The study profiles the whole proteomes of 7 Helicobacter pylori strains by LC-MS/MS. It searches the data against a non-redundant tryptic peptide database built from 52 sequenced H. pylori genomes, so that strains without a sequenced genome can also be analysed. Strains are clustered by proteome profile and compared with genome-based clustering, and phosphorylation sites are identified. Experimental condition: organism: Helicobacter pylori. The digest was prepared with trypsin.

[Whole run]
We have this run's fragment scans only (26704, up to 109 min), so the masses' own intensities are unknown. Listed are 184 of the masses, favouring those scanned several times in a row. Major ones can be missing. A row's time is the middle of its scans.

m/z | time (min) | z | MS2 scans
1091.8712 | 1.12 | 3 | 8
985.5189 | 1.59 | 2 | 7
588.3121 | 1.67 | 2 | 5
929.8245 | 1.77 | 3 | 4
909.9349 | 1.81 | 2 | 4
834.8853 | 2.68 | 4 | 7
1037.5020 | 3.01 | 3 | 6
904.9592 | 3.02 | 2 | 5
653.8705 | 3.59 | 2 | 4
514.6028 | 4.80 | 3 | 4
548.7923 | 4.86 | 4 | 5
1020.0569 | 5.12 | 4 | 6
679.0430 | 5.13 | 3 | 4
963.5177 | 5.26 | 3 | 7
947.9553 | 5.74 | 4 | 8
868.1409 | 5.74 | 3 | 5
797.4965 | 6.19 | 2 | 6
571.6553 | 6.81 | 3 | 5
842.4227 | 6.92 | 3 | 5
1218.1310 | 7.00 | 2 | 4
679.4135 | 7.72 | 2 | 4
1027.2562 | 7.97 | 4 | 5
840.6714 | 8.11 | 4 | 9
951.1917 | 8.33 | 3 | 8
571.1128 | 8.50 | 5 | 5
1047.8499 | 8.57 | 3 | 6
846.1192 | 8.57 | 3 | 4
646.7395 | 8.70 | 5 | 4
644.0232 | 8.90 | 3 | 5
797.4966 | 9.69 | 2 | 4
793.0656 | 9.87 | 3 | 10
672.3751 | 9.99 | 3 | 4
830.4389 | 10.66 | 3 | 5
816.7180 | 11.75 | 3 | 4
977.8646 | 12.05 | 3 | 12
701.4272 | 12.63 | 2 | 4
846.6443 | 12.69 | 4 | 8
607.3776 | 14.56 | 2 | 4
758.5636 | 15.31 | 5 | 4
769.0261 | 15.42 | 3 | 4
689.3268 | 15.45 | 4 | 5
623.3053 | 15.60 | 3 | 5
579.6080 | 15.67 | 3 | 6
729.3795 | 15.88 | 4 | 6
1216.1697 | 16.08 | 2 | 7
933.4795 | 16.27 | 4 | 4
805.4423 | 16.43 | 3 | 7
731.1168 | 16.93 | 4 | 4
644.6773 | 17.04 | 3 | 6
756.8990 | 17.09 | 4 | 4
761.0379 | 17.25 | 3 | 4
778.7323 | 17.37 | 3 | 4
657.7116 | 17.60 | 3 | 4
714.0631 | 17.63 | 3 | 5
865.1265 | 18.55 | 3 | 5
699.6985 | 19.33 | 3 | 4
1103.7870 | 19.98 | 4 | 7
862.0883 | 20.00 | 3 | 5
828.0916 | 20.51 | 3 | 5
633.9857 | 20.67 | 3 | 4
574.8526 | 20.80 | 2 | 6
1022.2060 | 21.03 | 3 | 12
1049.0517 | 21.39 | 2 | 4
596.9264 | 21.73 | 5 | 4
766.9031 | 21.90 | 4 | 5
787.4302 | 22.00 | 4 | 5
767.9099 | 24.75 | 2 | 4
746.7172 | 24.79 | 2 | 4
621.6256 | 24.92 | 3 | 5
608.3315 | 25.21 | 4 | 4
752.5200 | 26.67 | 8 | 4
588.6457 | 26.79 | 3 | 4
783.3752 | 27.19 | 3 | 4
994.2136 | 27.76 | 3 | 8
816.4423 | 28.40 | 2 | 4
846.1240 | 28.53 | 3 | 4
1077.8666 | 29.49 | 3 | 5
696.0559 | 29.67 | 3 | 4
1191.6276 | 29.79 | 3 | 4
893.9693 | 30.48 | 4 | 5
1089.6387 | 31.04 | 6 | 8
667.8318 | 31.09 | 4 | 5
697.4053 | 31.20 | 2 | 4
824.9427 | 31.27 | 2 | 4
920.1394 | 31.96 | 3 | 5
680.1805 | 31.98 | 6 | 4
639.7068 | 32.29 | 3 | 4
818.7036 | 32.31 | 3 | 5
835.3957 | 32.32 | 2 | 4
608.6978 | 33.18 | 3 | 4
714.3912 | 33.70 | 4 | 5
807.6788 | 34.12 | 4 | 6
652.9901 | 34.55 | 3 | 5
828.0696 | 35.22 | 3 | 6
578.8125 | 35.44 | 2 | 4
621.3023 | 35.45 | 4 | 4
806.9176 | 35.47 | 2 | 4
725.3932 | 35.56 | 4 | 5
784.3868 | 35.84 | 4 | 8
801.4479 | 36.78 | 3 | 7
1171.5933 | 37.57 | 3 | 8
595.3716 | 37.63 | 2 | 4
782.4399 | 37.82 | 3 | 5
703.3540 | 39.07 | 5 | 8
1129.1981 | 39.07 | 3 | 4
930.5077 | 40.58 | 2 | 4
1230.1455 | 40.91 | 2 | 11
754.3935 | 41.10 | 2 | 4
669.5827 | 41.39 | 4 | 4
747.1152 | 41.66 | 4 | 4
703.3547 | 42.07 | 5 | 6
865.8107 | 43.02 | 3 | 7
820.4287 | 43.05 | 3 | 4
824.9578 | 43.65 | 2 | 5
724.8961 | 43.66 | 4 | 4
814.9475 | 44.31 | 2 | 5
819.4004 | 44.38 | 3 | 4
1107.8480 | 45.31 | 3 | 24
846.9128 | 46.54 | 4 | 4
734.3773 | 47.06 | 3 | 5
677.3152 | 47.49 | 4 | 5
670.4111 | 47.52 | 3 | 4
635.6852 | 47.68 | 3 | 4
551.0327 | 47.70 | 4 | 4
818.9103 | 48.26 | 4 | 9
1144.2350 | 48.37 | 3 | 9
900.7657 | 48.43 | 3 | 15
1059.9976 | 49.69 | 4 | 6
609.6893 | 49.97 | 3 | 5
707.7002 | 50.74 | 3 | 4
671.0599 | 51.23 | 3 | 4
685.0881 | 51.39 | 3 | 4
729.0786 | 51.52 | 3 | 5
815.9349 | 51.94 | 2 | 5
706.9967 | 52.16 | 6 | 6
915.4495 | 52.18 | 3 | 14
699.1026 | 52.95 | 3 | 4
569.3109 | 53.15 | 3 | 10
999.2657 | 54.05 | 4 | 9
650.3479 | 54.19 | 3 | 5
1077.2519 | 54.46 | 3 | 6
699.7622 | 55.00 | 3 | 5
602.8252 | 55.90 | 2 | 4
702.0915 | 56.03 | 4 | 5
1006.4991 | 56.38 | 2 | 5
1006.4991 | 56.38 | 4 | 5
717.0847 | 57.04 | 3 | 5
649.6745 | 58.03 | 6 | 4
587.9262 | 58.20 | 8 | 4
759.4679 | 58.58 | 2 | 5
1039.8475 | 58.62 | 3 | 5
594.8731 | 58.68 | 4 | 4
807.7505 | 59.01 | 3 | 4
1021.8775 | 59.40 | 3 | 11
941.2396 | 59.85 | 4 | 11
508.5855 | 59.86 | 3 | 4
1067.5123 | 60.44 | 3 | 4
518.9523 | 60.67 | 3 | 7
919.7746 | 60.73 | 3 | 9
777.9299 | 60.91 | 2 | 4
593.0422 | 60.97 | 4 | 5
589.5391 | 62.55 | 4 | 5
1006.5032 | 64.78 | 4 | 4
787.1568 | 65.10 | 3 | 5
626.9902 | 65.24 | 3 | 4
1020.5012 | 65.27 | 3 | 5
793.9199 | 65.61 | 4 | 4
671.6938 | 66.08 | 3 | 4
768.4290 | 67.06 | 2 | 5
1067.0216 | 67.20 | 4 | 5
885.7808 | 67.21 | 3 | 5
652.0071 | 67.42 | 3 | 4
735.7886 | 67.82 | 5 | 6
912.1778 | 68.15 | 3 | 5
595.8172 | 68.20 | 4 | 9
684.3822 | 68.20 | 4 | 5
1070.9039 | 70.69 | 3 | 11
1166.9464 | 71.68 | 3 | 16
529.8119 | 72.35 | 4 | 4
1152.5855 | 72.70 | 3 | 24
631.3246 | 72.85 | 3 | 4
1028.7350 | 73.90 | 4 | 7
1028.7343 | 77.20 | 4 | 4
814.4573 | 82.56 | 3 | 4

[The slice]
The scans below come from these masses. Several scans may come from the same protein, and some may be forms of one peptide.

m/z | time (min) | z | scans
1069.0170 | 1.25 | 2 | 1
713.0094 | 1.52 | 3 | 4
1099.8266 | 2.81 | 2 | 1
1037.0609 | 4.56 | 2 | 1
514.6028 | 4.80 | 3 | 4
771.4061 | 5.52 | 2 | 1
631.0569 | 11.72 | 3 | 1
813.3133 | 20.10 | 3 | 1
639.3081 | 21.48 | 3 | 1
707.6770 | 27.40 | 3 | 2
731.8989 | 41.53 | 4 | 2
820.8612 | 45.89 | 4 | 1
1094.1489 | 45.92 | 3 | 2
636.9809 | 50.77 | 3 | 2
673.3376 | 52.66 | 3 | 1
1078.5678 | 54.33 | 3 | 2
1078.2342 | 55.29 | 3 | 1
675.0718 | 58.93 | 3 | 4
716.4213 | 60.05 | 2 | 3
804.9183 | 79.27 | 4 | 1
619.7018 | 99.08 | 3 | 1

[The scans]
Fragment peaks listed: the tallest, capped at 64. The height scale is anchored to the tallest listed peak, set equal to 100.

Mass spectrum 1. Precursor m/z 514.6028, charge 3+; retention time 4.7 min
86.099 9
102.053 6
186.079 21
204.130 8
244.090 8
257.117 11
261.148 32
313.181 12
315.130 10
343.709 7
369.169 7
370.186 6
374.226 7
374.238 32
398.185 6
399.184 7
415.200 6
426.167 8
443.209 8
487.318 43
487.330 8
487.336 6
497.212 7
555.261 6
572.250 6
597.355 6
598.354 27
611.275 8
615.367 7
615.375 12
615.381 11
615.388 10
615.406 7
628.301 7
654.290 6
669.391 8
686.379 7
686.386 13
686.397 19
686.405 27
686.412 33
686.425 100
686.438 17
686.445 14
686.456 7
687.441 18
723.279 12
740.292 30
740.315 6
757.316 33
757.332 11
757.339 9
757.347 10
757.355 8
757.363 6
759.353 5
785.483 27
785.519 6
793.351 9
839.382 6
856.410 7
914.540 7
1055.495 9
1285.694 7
Match: ANAWANEVAQILGGK, 99%
Labelled peaks:
y2+	204.130
int. ANE	315.130
y7++	343.709
y4+	374.238
b4+	443.209
y5+	487.330
b5-NH3+	497.212
y6-NH3+	598.354
y6+	615.381
y7-NH3+	669.391
y7+	686.425
b7-NH3+	740.292
b7+	757.332
y8+	785.483
b8-NH3+	839.382
b8+	856.410
y9+	914.540
b10+	1055.495
y12+	1285.694

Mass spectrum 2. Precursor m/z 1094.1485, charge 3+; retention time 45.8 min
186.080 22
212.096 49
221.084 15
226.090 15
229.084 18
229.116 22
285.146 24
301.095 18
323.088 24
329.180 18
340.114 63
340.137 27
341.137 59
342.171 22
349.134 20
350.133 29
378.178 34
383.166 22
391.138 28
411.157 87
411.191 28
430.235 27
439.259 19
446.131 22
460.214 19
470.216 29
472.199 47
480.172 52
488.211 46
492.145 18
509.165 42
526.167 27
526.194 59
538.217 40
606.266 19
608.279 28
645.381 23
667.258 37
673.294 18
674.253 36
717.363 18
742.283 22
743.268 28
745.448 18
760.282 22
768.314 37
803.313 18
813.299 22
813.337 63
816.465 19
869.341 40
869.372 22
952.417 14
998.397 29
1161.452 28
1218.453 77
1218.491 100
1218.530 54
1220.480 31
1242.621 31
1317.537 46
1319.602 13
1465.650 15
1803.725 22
Match: [Gln->pyro-Glu]-QNNADFSTILNAYAPNVFVGYETTEC[Carbamidomethyl]C[Carbamidomethyl]AK, 90%
Labelled peaks:
int. DFS	350.133
y3+	378.178
a4+	383.166
b4+	411.157
b5-NH3+	509.165
b5+	526.194
y4+	538.217
y5+	667.258
b7-H2O+	742.283
b7-NH3+	743.268
b7+	760.282
y6+	768.314
y7+	869.341
y8+	998.397
y9+	1161.452
y10+	1218.491
y11+	1317.537

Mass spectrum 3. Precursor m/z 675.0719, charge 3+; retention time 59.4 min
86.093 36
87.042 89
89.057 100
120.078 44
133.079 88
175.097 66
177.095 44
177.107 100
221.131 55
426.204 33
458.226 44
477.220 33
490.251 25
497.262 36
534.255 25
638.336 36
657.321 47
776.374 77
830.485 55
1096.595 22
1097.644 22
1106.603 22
Match: unknown

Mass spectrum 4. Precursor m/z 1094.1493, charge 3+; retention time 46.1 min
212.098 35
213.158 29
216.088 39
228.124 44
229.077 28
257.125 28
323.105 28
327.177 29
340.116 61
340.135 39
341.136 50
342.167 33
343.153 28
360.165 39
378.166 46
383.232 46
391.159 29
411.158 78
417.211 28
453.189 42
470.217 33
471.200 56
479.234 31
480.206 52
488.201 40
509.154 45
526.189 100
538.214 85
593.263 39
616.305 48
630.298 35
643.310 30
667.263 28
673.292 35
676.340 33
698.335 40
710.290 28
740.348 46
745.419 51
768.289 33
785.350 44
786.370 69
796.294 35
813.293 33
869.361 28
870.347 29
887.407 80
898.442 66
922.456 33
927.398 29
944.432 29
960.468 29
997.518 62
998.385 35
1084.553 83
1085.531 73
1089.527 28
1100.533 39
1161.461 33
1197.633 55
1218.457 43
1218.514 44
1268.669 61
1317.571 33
Same precursor as scan 2 and at about the same time. The peaks in common include scan 2's b4+, b5+, y4+, y5+, y7+, y8+ and y9+.
Match: [Gln->pyro-Glu]-QNNADFSTILNAYAPNVFVGYETTEC[Carbamidomethyl]C[Carbamidomethyl]AK, 90%
Labelled peaks:
b4+	411.158
b5-NH3+	509.154
b5+	526.189
y4+	538.214
y5+	667.263
y6+	768.289
y7+	869.361
y8+	998.385
y9+	1161.461
y10+	1218.457
y11+	1317.571

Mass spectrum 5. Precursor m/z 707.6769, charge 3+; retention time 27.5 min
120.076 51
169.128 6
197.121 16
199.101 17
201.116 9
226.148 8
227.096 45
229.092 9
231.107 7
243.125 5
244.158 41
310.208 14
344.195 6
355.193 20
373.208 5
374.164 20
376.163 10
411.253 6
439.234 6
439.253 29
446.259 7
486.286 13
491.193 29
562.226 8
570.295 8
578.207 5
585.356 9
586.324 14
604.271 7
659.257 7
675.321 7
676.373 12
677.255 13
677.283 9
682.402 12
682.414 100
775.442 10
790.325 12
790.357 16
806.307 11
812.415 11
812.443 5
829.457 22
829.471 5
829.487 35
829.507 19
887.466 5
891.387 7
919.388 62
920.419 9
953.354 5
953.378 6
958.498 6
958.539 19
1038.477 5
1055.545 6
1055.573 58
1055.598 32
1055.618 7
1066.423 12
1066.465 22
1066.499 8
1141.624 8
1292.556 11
Match: LPMFDADEFPEFPVIEPK, 99%
Labelled peaks:
int. FPV	344.195
y3-H2O+	355.193
y3+	373.208
int. PVIE	439.253
y4+	486.286
int. PMFD	491.193
int. PEFPV	570.295
y5+	585.356
b5+	604.271
b6+	675.321
y6+	682.414
b7+	790.357
y7-NH3+	812.443
y7+	829.487
a8+	891.387
b8+	919.388
y8+	958.539
y9+	1055.573
b9+	1066.465
b11+	1292.556

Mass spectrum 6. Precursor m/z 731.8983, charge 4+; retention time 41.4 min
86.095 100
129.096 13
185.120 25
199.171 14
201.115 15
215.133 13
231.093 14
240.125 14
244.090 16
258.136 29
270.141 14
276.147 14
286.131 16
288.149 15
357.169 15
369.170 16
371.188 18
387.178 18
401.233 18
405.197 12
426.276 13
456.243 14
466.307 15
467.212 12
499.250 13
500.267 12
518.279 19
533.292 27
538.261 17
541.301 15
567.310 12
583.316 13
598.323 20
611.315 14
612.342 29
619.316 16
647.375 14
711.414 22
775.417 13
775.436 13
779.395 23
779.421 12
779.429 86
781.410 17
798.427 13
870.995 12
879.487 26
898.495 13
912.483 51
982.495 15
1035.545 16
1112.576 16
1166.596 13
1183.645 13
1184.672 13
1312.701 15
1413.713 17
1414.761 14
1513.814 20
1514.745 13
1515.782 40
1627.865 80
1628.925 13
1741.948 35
Match: unassigned

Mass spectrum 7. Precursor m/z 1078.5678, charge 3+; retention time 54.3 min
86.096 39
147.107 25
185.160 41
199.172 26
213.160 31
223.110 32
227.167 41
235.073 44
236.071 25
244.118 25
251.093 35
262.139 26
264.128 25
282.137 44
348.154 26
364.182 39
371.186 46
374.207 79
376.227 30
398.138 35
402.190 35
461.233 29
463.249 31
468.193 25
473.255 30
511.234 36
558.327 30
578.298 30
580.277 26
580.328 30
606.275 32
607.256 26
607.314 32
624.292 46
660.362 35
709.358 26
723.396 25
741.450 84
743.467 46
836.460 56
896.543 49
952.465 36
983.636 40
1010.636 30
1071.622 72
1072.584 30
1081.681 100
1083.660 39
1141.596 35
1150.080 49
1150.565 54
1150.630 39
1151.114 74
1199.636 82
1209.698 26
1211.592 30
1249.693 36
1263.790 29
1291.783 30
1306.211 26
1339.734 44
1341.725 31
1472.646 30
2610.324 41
Match: no peptide assigned

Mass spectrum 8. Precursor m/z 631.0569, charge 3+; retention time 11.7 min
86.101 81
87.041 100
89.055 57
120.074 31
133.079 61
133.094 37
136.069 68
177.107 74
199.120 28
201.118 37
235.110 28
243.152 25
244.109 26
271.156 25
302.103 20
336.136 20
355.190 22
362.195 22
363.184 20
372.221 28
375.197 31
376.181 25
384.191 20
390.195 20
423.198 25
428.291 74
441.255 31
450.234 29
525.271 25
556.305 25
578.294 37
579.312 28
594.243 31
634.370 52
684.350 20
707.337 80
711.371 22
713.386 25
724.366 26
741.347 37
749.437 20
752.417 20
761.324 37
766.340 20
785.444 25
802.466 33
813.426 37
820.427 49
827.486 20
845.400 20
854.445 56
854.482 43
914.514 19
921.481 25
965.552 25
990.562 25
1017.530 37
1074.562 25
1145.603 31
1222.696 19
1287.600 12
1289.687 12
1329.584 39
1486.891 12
Match: not identified

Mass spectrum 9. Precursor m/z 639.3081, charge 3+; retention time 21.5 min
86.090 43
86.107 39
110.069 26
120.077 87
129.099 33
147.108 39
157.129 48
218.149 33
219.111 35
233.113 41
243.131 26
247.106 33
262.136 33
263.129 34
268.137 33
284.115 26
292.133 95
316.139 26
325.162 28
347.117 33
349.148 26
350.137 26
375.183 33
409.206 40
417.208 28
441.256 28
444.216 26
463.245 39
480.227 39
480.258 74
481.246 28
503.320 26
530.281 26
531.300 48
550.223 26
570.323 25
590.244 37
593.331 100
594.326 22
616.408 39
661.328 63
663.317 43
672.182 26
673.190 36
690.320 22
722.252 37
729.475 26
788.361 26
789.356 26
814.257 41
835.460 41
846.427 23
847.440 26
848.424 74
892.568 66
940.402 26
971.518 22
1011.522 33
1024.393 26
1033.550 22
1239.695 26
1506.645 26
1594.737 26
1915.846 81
Match: MC[Carbamidomethyl]DYDEPLYLISVVAK, 90%
Labelled peaks:
y2+	218.149
y5+	503.320
y6+	616.408
y7+	729.475
b6+	814.257
y8+	892.568
b8+	1024.393

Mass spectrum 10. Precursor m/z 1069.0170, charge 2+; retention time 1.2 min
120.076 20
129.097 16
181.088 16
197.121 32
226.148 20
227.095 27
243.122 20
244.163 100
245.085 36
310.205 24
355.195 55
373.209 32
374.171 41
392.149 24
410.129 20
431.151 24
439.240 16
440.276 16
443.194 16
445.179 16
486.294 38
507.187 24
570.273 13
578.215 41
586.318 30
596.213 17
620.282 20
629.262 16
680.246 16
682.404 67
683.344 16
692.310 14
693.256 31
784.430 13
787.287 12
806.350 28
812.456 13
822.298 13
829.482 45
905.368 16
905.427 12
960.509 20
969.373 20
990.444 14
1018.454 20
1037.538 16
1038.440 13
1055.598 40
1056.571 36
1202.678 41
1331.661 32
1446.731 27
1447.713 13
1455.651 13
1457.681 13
Compared with scan 5, this peptide measures about 16.01 Da heavier. Recurring here: scan 5's y3+, y4+, y6+ and y7+. Shifted by that mass: that scan's b5+ to 620.282, b7+ to 806.350.
Match: LPM[Oxidation]FDADEFPEFPVIEPK, 99%
Labelled peaks:
y2+	244.163
y3-H2O+	355.195
y3+	373.209
int. EFP	374.171
int. DEF	392.149
y4+	486.294
b5+	620.282
y6+	682.404
int. PM[Oxidation]FDAD	693.256
b7+	806.350
y7-NH3+	812.456
y7+	829.482
b9-CH4SO+	1018.454
y9+	1055.598
y12+	1446.731

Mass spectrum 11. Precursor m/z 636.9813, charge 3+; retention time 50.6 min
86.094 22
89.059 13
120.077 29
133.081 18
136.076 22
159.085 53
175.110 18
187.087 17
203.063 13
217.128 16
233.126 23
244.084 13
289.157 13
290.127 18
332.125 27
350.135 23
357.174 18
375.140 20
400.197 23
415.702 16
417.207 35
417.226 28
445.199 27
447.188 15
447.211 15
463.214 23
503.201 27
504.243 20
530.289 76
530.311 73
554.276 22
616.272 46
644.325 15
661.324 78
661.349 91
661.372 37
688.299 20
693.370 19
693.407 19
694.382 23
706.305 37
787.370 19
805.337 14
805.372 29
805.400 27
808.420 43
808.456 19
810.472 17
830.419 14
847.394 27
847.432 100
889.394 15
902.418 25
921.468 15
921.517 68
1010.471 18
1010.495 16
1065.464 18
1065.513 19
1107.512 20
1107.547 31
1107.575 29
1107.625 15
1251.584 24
Match: [Carbamidomethyl]-MADQISDAVLDYIIER, 30%; other, 70%
Labelled peaks:
immonium Y	136.076
b3+	375.140
b4+	503.201
b5+	616.272
y5+	693.407
y6+	808.420
b8+	889.394
y7+	921.517

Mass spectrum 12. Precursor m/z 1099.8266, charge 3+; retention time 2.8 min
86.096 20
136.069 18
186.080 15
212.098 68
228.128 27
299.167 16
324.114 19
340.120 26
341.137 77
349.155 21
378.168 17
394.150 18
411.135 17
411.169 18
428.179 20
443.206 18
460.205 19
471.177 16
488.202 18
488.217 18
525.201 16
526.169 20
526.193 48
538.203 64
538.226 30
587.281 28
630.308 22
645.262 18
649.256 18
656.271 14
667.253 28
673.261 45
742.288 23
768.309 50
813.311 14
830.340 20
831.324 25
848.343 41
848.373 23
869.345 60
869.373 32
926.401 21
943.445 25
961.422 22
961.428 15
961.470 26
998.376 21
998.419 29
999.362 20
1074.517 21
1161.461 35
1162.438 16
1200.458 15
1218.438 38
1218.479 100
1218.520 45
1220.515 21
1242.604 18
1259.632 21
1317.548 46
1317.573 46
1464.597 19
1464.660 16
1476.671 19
Compared with scan 4, the neutral mass is about 17.03 Da heavier. Shared peaks include that scan's y4+, y5+, y7+, y8+, y9+, y10+ and y11+.
Match: QNNADFSTILNAYAPNVFVGYETTEC[Carbamidomethyl]C[Carbamidomethyl]AK, 90%
Labelled peaks:
immonium L/I	86.096
b3-NH3+	340.120
b4-NH3+	411.169
b5-H2O+	525.201
b5-NH3+	526.193
y4+	538.203
y5-H2O+	649.256
y5+	667.253
b6-NH3+	673.261
y6+	768.309
y7+	869.345
y8+	998.376
y9+	1161.461
y10-H2O+	1200.458
y10+	1218.479
y11+	1317.548
y12+	1464.597

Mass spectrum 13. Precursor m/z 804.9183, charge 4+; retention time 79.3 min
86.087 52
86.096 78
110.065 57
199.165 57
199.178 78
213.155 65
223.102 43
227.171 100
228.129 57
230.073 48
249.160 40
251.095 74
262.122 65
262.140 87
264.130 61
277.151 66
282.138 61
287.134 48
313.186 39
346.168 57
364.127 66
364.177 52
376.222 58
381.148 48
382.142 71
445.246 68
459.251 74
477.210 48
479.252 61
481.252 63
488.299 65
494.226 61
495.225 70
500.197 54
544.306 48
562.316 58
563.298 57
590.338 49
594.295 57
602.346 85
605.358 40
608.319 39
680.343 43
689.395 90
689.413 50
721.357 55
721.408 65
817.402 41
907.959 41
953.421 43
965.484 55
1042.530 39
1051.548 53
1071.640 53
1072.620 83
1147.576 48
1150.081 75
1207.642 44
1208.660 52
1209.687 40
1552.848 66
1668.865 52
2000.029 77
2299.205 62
Match: LLMSYLVVPTTANFNNVMHGGELLNLLDK, 90%
Labelled peaks:
immonium L/I	86.096
a2+	199.178
y2+	262.140
b4+	445.246
y4+	488.299
y5+	602.346
b5+	608.319
b6+	721.408
y11+	1208.660

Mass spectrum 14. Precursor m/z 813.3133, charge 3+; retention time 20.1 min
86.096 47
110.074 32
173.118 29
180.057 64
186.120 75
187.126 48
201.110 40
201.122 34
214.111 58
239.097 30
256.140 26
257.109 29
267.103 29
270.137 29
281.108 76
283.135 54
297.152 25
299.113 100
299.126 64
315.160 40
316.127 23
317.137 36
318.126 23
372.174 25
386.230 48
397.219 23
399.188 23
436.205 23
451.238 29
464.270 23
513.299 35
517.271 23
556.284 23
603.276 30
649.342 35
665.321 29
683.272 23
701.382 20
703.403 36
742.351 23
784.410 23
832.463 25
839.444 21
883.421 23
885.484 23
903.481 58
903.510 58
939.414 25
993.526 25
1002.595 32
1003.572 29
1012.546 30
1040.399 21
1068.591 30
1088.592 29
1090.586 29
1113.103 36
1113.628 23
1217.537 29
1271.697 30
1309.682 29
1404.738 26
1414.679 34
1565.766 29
Match: no reliable match

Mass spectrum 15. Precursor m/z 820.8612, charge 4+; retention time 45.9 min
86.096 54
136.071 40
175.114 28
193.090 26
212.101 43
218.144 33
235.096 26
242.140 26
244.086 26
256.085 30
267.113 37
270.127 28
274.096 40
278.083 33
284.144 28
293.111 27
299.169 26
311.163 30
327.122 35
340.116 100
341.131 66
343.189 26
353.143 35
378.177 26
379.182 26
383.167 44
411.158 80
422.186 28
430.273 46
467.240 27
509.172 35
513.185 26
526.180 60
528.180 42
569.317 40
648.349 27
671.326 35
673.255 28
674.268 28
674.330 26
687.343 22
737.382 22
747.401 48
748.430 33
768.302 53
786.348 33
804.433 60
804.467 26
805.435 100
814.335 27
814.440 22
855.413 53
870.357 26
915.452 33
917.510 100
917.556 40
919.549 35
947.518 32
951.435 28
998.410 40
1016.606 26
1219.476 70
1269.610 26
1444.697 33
The same neutral mass as scan 2, at another charge and at about the same time. Recurring here: scan 2's b4+, b5+, y3+, y6+ and y8+.
Match: [Gln->pyro-Glu]-QNNADFSTILNAYAPNVFVGYETTEC[Carbamidomethyl]C[Carbamidomethyl]AK, 60%; other, 40%
Labelled peaks:
immonium L/I	86.096
b3+	340.116
y3+	378.177
a4+	383.167
b4+	411.158
b5-NH3+	509.172
b5+	526.180
b6+	673.255
y6+	768.302
y8+	998.410

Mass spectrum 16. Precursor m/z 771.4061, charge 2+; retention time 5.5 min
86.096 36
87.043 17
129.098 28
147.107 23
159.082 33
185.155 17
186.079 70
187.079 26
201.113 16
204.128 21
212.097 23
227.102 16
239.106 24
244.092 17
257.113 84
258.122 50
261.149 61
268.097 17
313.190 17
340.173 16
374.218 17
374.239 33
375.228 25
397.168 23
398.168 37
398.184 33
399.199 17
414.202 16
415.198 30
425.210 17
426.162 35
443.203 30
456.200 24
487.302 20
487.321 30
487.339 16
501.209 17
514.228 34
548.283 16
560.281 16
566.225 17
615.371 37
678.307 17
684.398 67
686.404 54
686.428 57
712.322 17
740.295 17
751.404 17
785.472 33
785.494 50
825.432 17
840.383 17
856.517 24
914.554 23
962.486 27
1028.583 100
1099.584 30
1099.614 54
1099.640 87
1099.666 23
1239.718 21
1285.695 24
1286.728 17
Same neutral mass as scan 1, in a different charge state. Shared peaks include scan 1's b4+, y4+, y5+, y6+, y7+, y8+ and y12+.
Match: ANAWANEVAQILGGK, 99%
Labelled peaks:
immonium L/I	86.096
int. AQI	313.190
y4+	374.239
int. ANEV	414.202
b4+	443.203
y5+	487.321
int. WANE	501.209
y6+	615.371
y7+	686.428
b7-NH3+	740.295
y8+	785.494
y10+	1028.583
y11+	1099.614
y12+	1285.695

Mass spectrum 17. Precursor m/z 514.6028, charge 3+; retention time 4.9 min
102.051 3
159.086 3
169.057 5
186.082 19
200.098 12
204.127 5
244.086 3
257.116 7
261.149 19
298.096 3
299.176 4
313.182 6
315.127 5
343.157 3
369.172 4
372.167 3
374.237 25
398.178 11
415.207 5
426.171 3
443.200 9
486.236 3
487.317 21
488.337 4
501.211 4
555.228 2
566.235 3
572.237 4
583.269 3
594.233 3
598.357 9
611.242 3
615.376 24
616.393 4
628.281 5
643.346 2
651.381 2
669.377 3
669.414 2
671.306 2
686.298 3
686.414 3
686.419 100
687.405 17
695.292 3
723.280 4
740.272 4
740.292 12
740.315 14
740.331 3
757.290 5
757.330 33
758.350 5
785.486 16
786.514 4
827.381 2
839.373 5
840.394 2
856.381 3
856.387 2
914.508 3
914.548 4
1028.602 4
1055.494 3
The same precursor as scan 1 and at about the same time. Recurring here: scan 1's b7+, b10+, y4+, y5+, y6+, y7+, y8+ and y9+.
Match: ANAWANEVAQILGGK, 99%
Labelled peaks:
int. ANE	315.127
int. NEV	343.157
int. NAW	372.167
y4+	374.237
a4+	415.207
b4-NH3+	426.171
b4+	443.200
y5+	487.317
int. WANE	501.211
y6-NH3+	598.357
y6+	615.376
b6+	628.281
y12++	643.346
y7+	686.419
b7-NH3+	740.292
b7+	757.330
y8+	785.486
b8-NH3+	839.373
b8+	856.387
y9+	914.548
b10+	1055.494

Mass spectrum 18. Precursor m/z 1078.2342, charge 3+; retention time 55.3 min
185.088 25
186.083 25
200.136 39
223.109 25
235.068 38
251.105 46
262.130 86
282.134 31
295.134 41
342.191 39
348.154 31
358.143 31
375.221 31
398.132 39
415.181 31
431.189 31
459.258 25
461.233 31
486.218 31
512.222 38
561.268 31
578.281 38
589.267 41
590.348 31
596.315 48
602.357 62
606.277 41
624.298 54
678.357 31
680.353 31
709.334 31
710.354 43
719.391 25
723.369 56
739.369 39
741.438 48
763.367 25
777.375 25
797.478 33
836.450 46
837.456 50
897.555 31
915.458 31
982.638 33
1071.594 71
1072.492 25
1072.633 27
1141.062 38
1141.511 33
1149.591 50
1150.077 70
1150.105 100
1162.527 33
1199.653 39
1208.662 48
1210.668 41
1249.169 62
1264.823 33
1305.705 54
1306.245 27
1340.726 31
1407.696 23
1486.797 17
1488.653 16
Match: LLM[Oxidation]SYLVVPTTANFNNVMHGGELLNLLDK, 90%
Labelled peaks:
int. LM[Oxidation]S	348.154
y3+	375.221
b4+	461.233
y11-NH3++	596.315
y5+	602.357
b5+	624.298
b6-H2O+	719.391
b7+	836.450
y10+	1071.594
y21-NH3++	1141.062
y21++	1149.591
y11+	1208.662
b12+	1305.705

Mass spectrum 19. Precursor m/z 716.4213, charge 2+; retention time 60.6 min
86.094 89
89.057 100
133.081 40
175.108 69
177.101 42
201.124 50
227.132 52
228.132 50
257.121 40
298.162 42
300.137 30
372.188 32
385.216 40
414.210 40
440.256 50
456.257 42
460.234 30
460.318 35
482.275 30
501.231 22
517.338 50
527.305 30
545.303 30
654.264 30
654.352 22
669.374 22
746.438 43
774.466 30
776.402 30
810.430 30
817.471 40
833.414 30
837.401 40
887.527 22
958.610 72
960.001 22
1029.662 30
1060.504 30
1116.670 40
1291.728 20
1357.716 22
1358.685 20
Match: not identified

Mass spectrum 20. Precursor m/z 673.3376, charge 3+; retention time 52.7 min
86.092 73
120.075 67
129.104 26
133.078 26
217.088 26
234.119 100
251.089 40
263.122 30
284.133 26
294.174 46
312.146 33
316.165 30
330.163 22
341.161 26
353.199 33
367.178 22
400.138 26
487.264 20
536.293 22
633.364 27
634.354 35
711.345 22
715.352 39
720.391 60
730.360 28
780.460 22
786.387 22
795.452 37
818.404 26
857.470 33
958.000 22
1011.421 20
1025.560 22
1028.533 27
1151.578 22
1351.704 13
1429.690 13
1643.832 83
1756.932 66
Match: NFLTLDYFFHSPLEFK, 90%
Labelled peaks:
y1-H2O+	129.104
y5+	633.364
y11++	715.352
y6+	720.391
y7+	857.470
y9+	1151.578
y11+	1429.690
y13+	1643.832
y14+	1756.932

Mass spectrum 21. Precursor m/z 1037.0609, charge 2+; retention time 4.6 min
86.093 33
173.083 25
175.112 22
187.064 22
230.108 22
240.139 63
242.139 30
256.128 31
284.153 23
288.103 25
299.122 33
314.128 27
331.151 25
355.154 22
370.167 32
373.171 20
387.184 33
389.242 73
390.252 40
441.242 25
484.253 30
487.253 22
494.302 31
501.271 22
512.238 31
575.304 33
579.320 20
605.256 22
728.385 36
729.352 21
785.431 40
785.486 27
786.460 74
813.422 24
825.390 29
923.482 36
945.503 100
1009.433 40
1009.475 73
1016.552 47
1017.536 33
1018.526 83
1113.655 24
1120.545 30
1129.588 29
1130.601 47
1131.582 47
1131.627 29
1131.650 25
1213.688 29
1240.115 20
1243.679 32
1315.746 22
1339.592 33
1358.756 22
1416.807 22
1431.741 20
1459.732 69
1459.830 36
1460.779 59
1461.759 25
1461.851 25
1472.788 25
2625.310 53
Match: LTLNQNEFLKKEPELEK, 30%; ELYKYIVSEVQQVYRR, 25%; other, 45%
More than one sequence is compatible with the scan.
Labelled peaks (top candidate):
y3+	389.242
b7+	813.422
y9+	1113.655
y10-NH3+	1243.679

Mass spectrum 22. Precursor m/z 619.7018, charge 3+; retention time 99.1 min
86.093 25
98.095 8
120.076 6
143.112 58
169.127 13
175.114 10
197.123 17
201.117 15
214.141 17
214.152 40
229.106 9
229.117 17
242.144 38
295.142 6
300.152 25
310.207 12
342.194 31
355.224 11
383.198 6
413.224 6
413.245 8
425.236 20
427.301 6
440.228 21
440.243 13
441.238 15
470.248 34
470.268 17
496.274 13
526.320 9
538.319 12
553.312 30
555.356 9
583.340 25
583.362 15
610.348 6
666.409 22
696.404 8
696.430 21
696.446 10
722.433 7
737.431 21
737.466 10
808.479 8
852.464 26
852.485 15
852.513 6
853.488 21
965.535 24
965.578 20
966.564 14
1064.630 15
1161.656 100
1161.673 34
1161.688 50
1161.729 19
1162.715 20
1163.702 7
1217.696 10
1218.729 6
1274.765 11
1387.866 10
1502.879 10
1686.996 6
Match: [Carbamidomethyl]-IALDLLPVIDALLGAHR, 85%; other, 15%
Labelled peaks:
a2+	214.152
y4+	440.243
b4+	470.268
int. PVIDA	496.274
y5+	553.312
a5+	555.356
b5+	583.340
y6+	666.409
b6+	696.430
y7+	737.431
y15++	808.479
y8+	852.464
y9+	965.535
y10+	1064.630
y11+	1161.673
y12+	1274.765
y13+	1387.866
y14+	1502.879
y16+	1686.996

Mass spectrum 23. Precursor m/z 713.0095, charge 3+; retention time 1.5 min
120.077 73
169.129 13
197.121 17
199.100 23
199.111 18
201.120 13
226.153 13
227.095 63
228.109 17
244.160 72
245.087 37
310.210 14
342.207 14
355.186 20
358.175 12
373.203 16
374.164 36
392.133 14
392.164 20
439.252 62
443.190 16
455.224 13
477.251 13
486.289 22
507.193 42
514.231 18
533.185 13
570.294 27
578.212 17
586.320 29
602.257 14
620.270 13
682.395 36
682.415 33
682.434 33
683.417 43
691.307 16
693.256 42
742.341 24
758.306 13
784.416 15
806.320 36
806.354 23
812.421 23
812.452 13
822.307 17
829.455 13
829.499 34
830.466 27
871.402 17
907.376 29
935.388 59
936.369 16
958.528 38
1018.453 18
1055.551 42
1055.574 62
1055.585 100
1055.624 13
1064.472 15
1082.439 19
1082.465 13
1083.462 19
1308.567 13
Same neutral mass as scan 10, in a different charge state and at about the same time. The peaks in common include that scan's b5+, b7+, y3+, y4+, y6+ and y9+.
Match: LPM[Oxidation]FDADEFPEFPVIEPK, 98%
Labelled peaks:
y2-H2O+	226.153
int. PVI	310.210
b3+	358.175
y3+	373.203
int. PM[Oxidation]F	392.164
int. PVIE	439.252
y4+	486.289
int. PEFPV	570.294
b5-H2O+	602.257
b5+	620.270
y6+	682.415
b6+	691.307
int. PM[Oxidation]FDAD	693.256
b7-CH4SO+	742.341
b7+	806.354
y7-NH3+	812.452
b8+	935.388
y8+	958.528
b9-CH4SO+	1018.453
y9+	1055.574
b9+	1082.439
b11+	1308.567

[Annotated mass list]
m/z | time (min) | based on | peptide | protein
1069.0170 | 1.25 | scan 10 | LPM[Oxidation]FDADEFPEFPVIEPK | Beta sliding clamp (A0A4Y4XE32)
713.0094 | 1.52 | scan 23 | LPM[Oxidation]FDADEFPEFPVIEPK | Beta sliding clamp (A0A4Y4XE32)
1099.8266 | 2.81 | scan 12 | QNNADFSTILNAYAPNVFVGYETTEC[Carbamidomethyl]C[Carbamidomethyl]AK | a variant or close relative of alaS
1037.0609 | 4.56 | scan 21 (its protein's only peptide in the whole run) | LTLNQNEFLKKEPELEK (only a guess) | DEAD/DEAH box helicase (A0A438ZHZ3), if the peptide is right (rests on one peptide)
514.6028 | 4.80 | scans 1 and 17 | ANAWANEVAQILGGK | a variant or close relative of alaS
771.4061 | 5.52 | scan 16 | ANAWANEVAQILGGK | a variant or close relative of alaS
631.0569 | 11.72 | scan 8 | not assigned | -
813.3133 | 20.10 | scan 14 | not assigned | -
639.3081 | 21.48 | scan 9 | MC[Carbamidomethyl]DYDEPLYLISVVAK | MerR family transcriptional regulator (A0A0B2EBM6)
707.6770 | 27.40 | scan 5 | LPMFDADEFPEFPVIEPK | Beta sliding clamp (A0A4Y4XE32)
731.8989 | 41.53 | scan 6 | not assigned | -
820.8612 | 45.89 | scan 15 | [Gln->pyro-Glu]-QNNADFSTILNAYAPNVFVGYETTEC[Carbamidomethyl]C[Carbamidomethyl]AK (uncertain) | a variant or close relative of alaS, if the peptide is right
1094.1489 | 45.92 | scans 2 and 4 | [Gln->pyro-Glu]-QNNADFSTILNAYAPNVFVGYETTEC[Carbamidomethyl]C[Carbamidomethyl]AK | a variant or close relative of alaS
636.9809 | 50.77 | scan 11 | [Carbamidomethyl]-MADQISDAVLDYIIER (only a guess) | metK, if the peptide is right
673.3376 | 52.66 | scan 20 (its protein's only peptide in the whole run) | NFLTLDYFFHSPLEFK | HNH endonuclease (A0A7K1NZ65) (rests on one peptide)
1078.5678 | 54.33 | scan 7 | not assigned | -
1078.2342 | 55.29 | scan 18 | LLM[Oxidation]SYLVVPTTANFNNVMHGGELLNLLDK | vdlD
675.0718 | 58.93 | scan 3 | not assigned | -
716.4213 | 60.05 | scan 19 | not assigned | -
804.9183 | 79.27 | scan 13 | LLMSYLVVPTTANFNNVMHGGELLNLLDK | vdlD
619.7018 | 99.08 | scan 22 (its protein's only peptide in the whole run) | [Carbamidomethyl]-IALDLLPVIDALLGAHR | grpE (rests on one peptide)

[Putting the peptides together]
- Scans 1, 2, 4, 12, 16 and 17: 2 peptides of Alanine--tRNA ligase (alaS, P56452) or of its close relatives. Scan 15 may belong here too.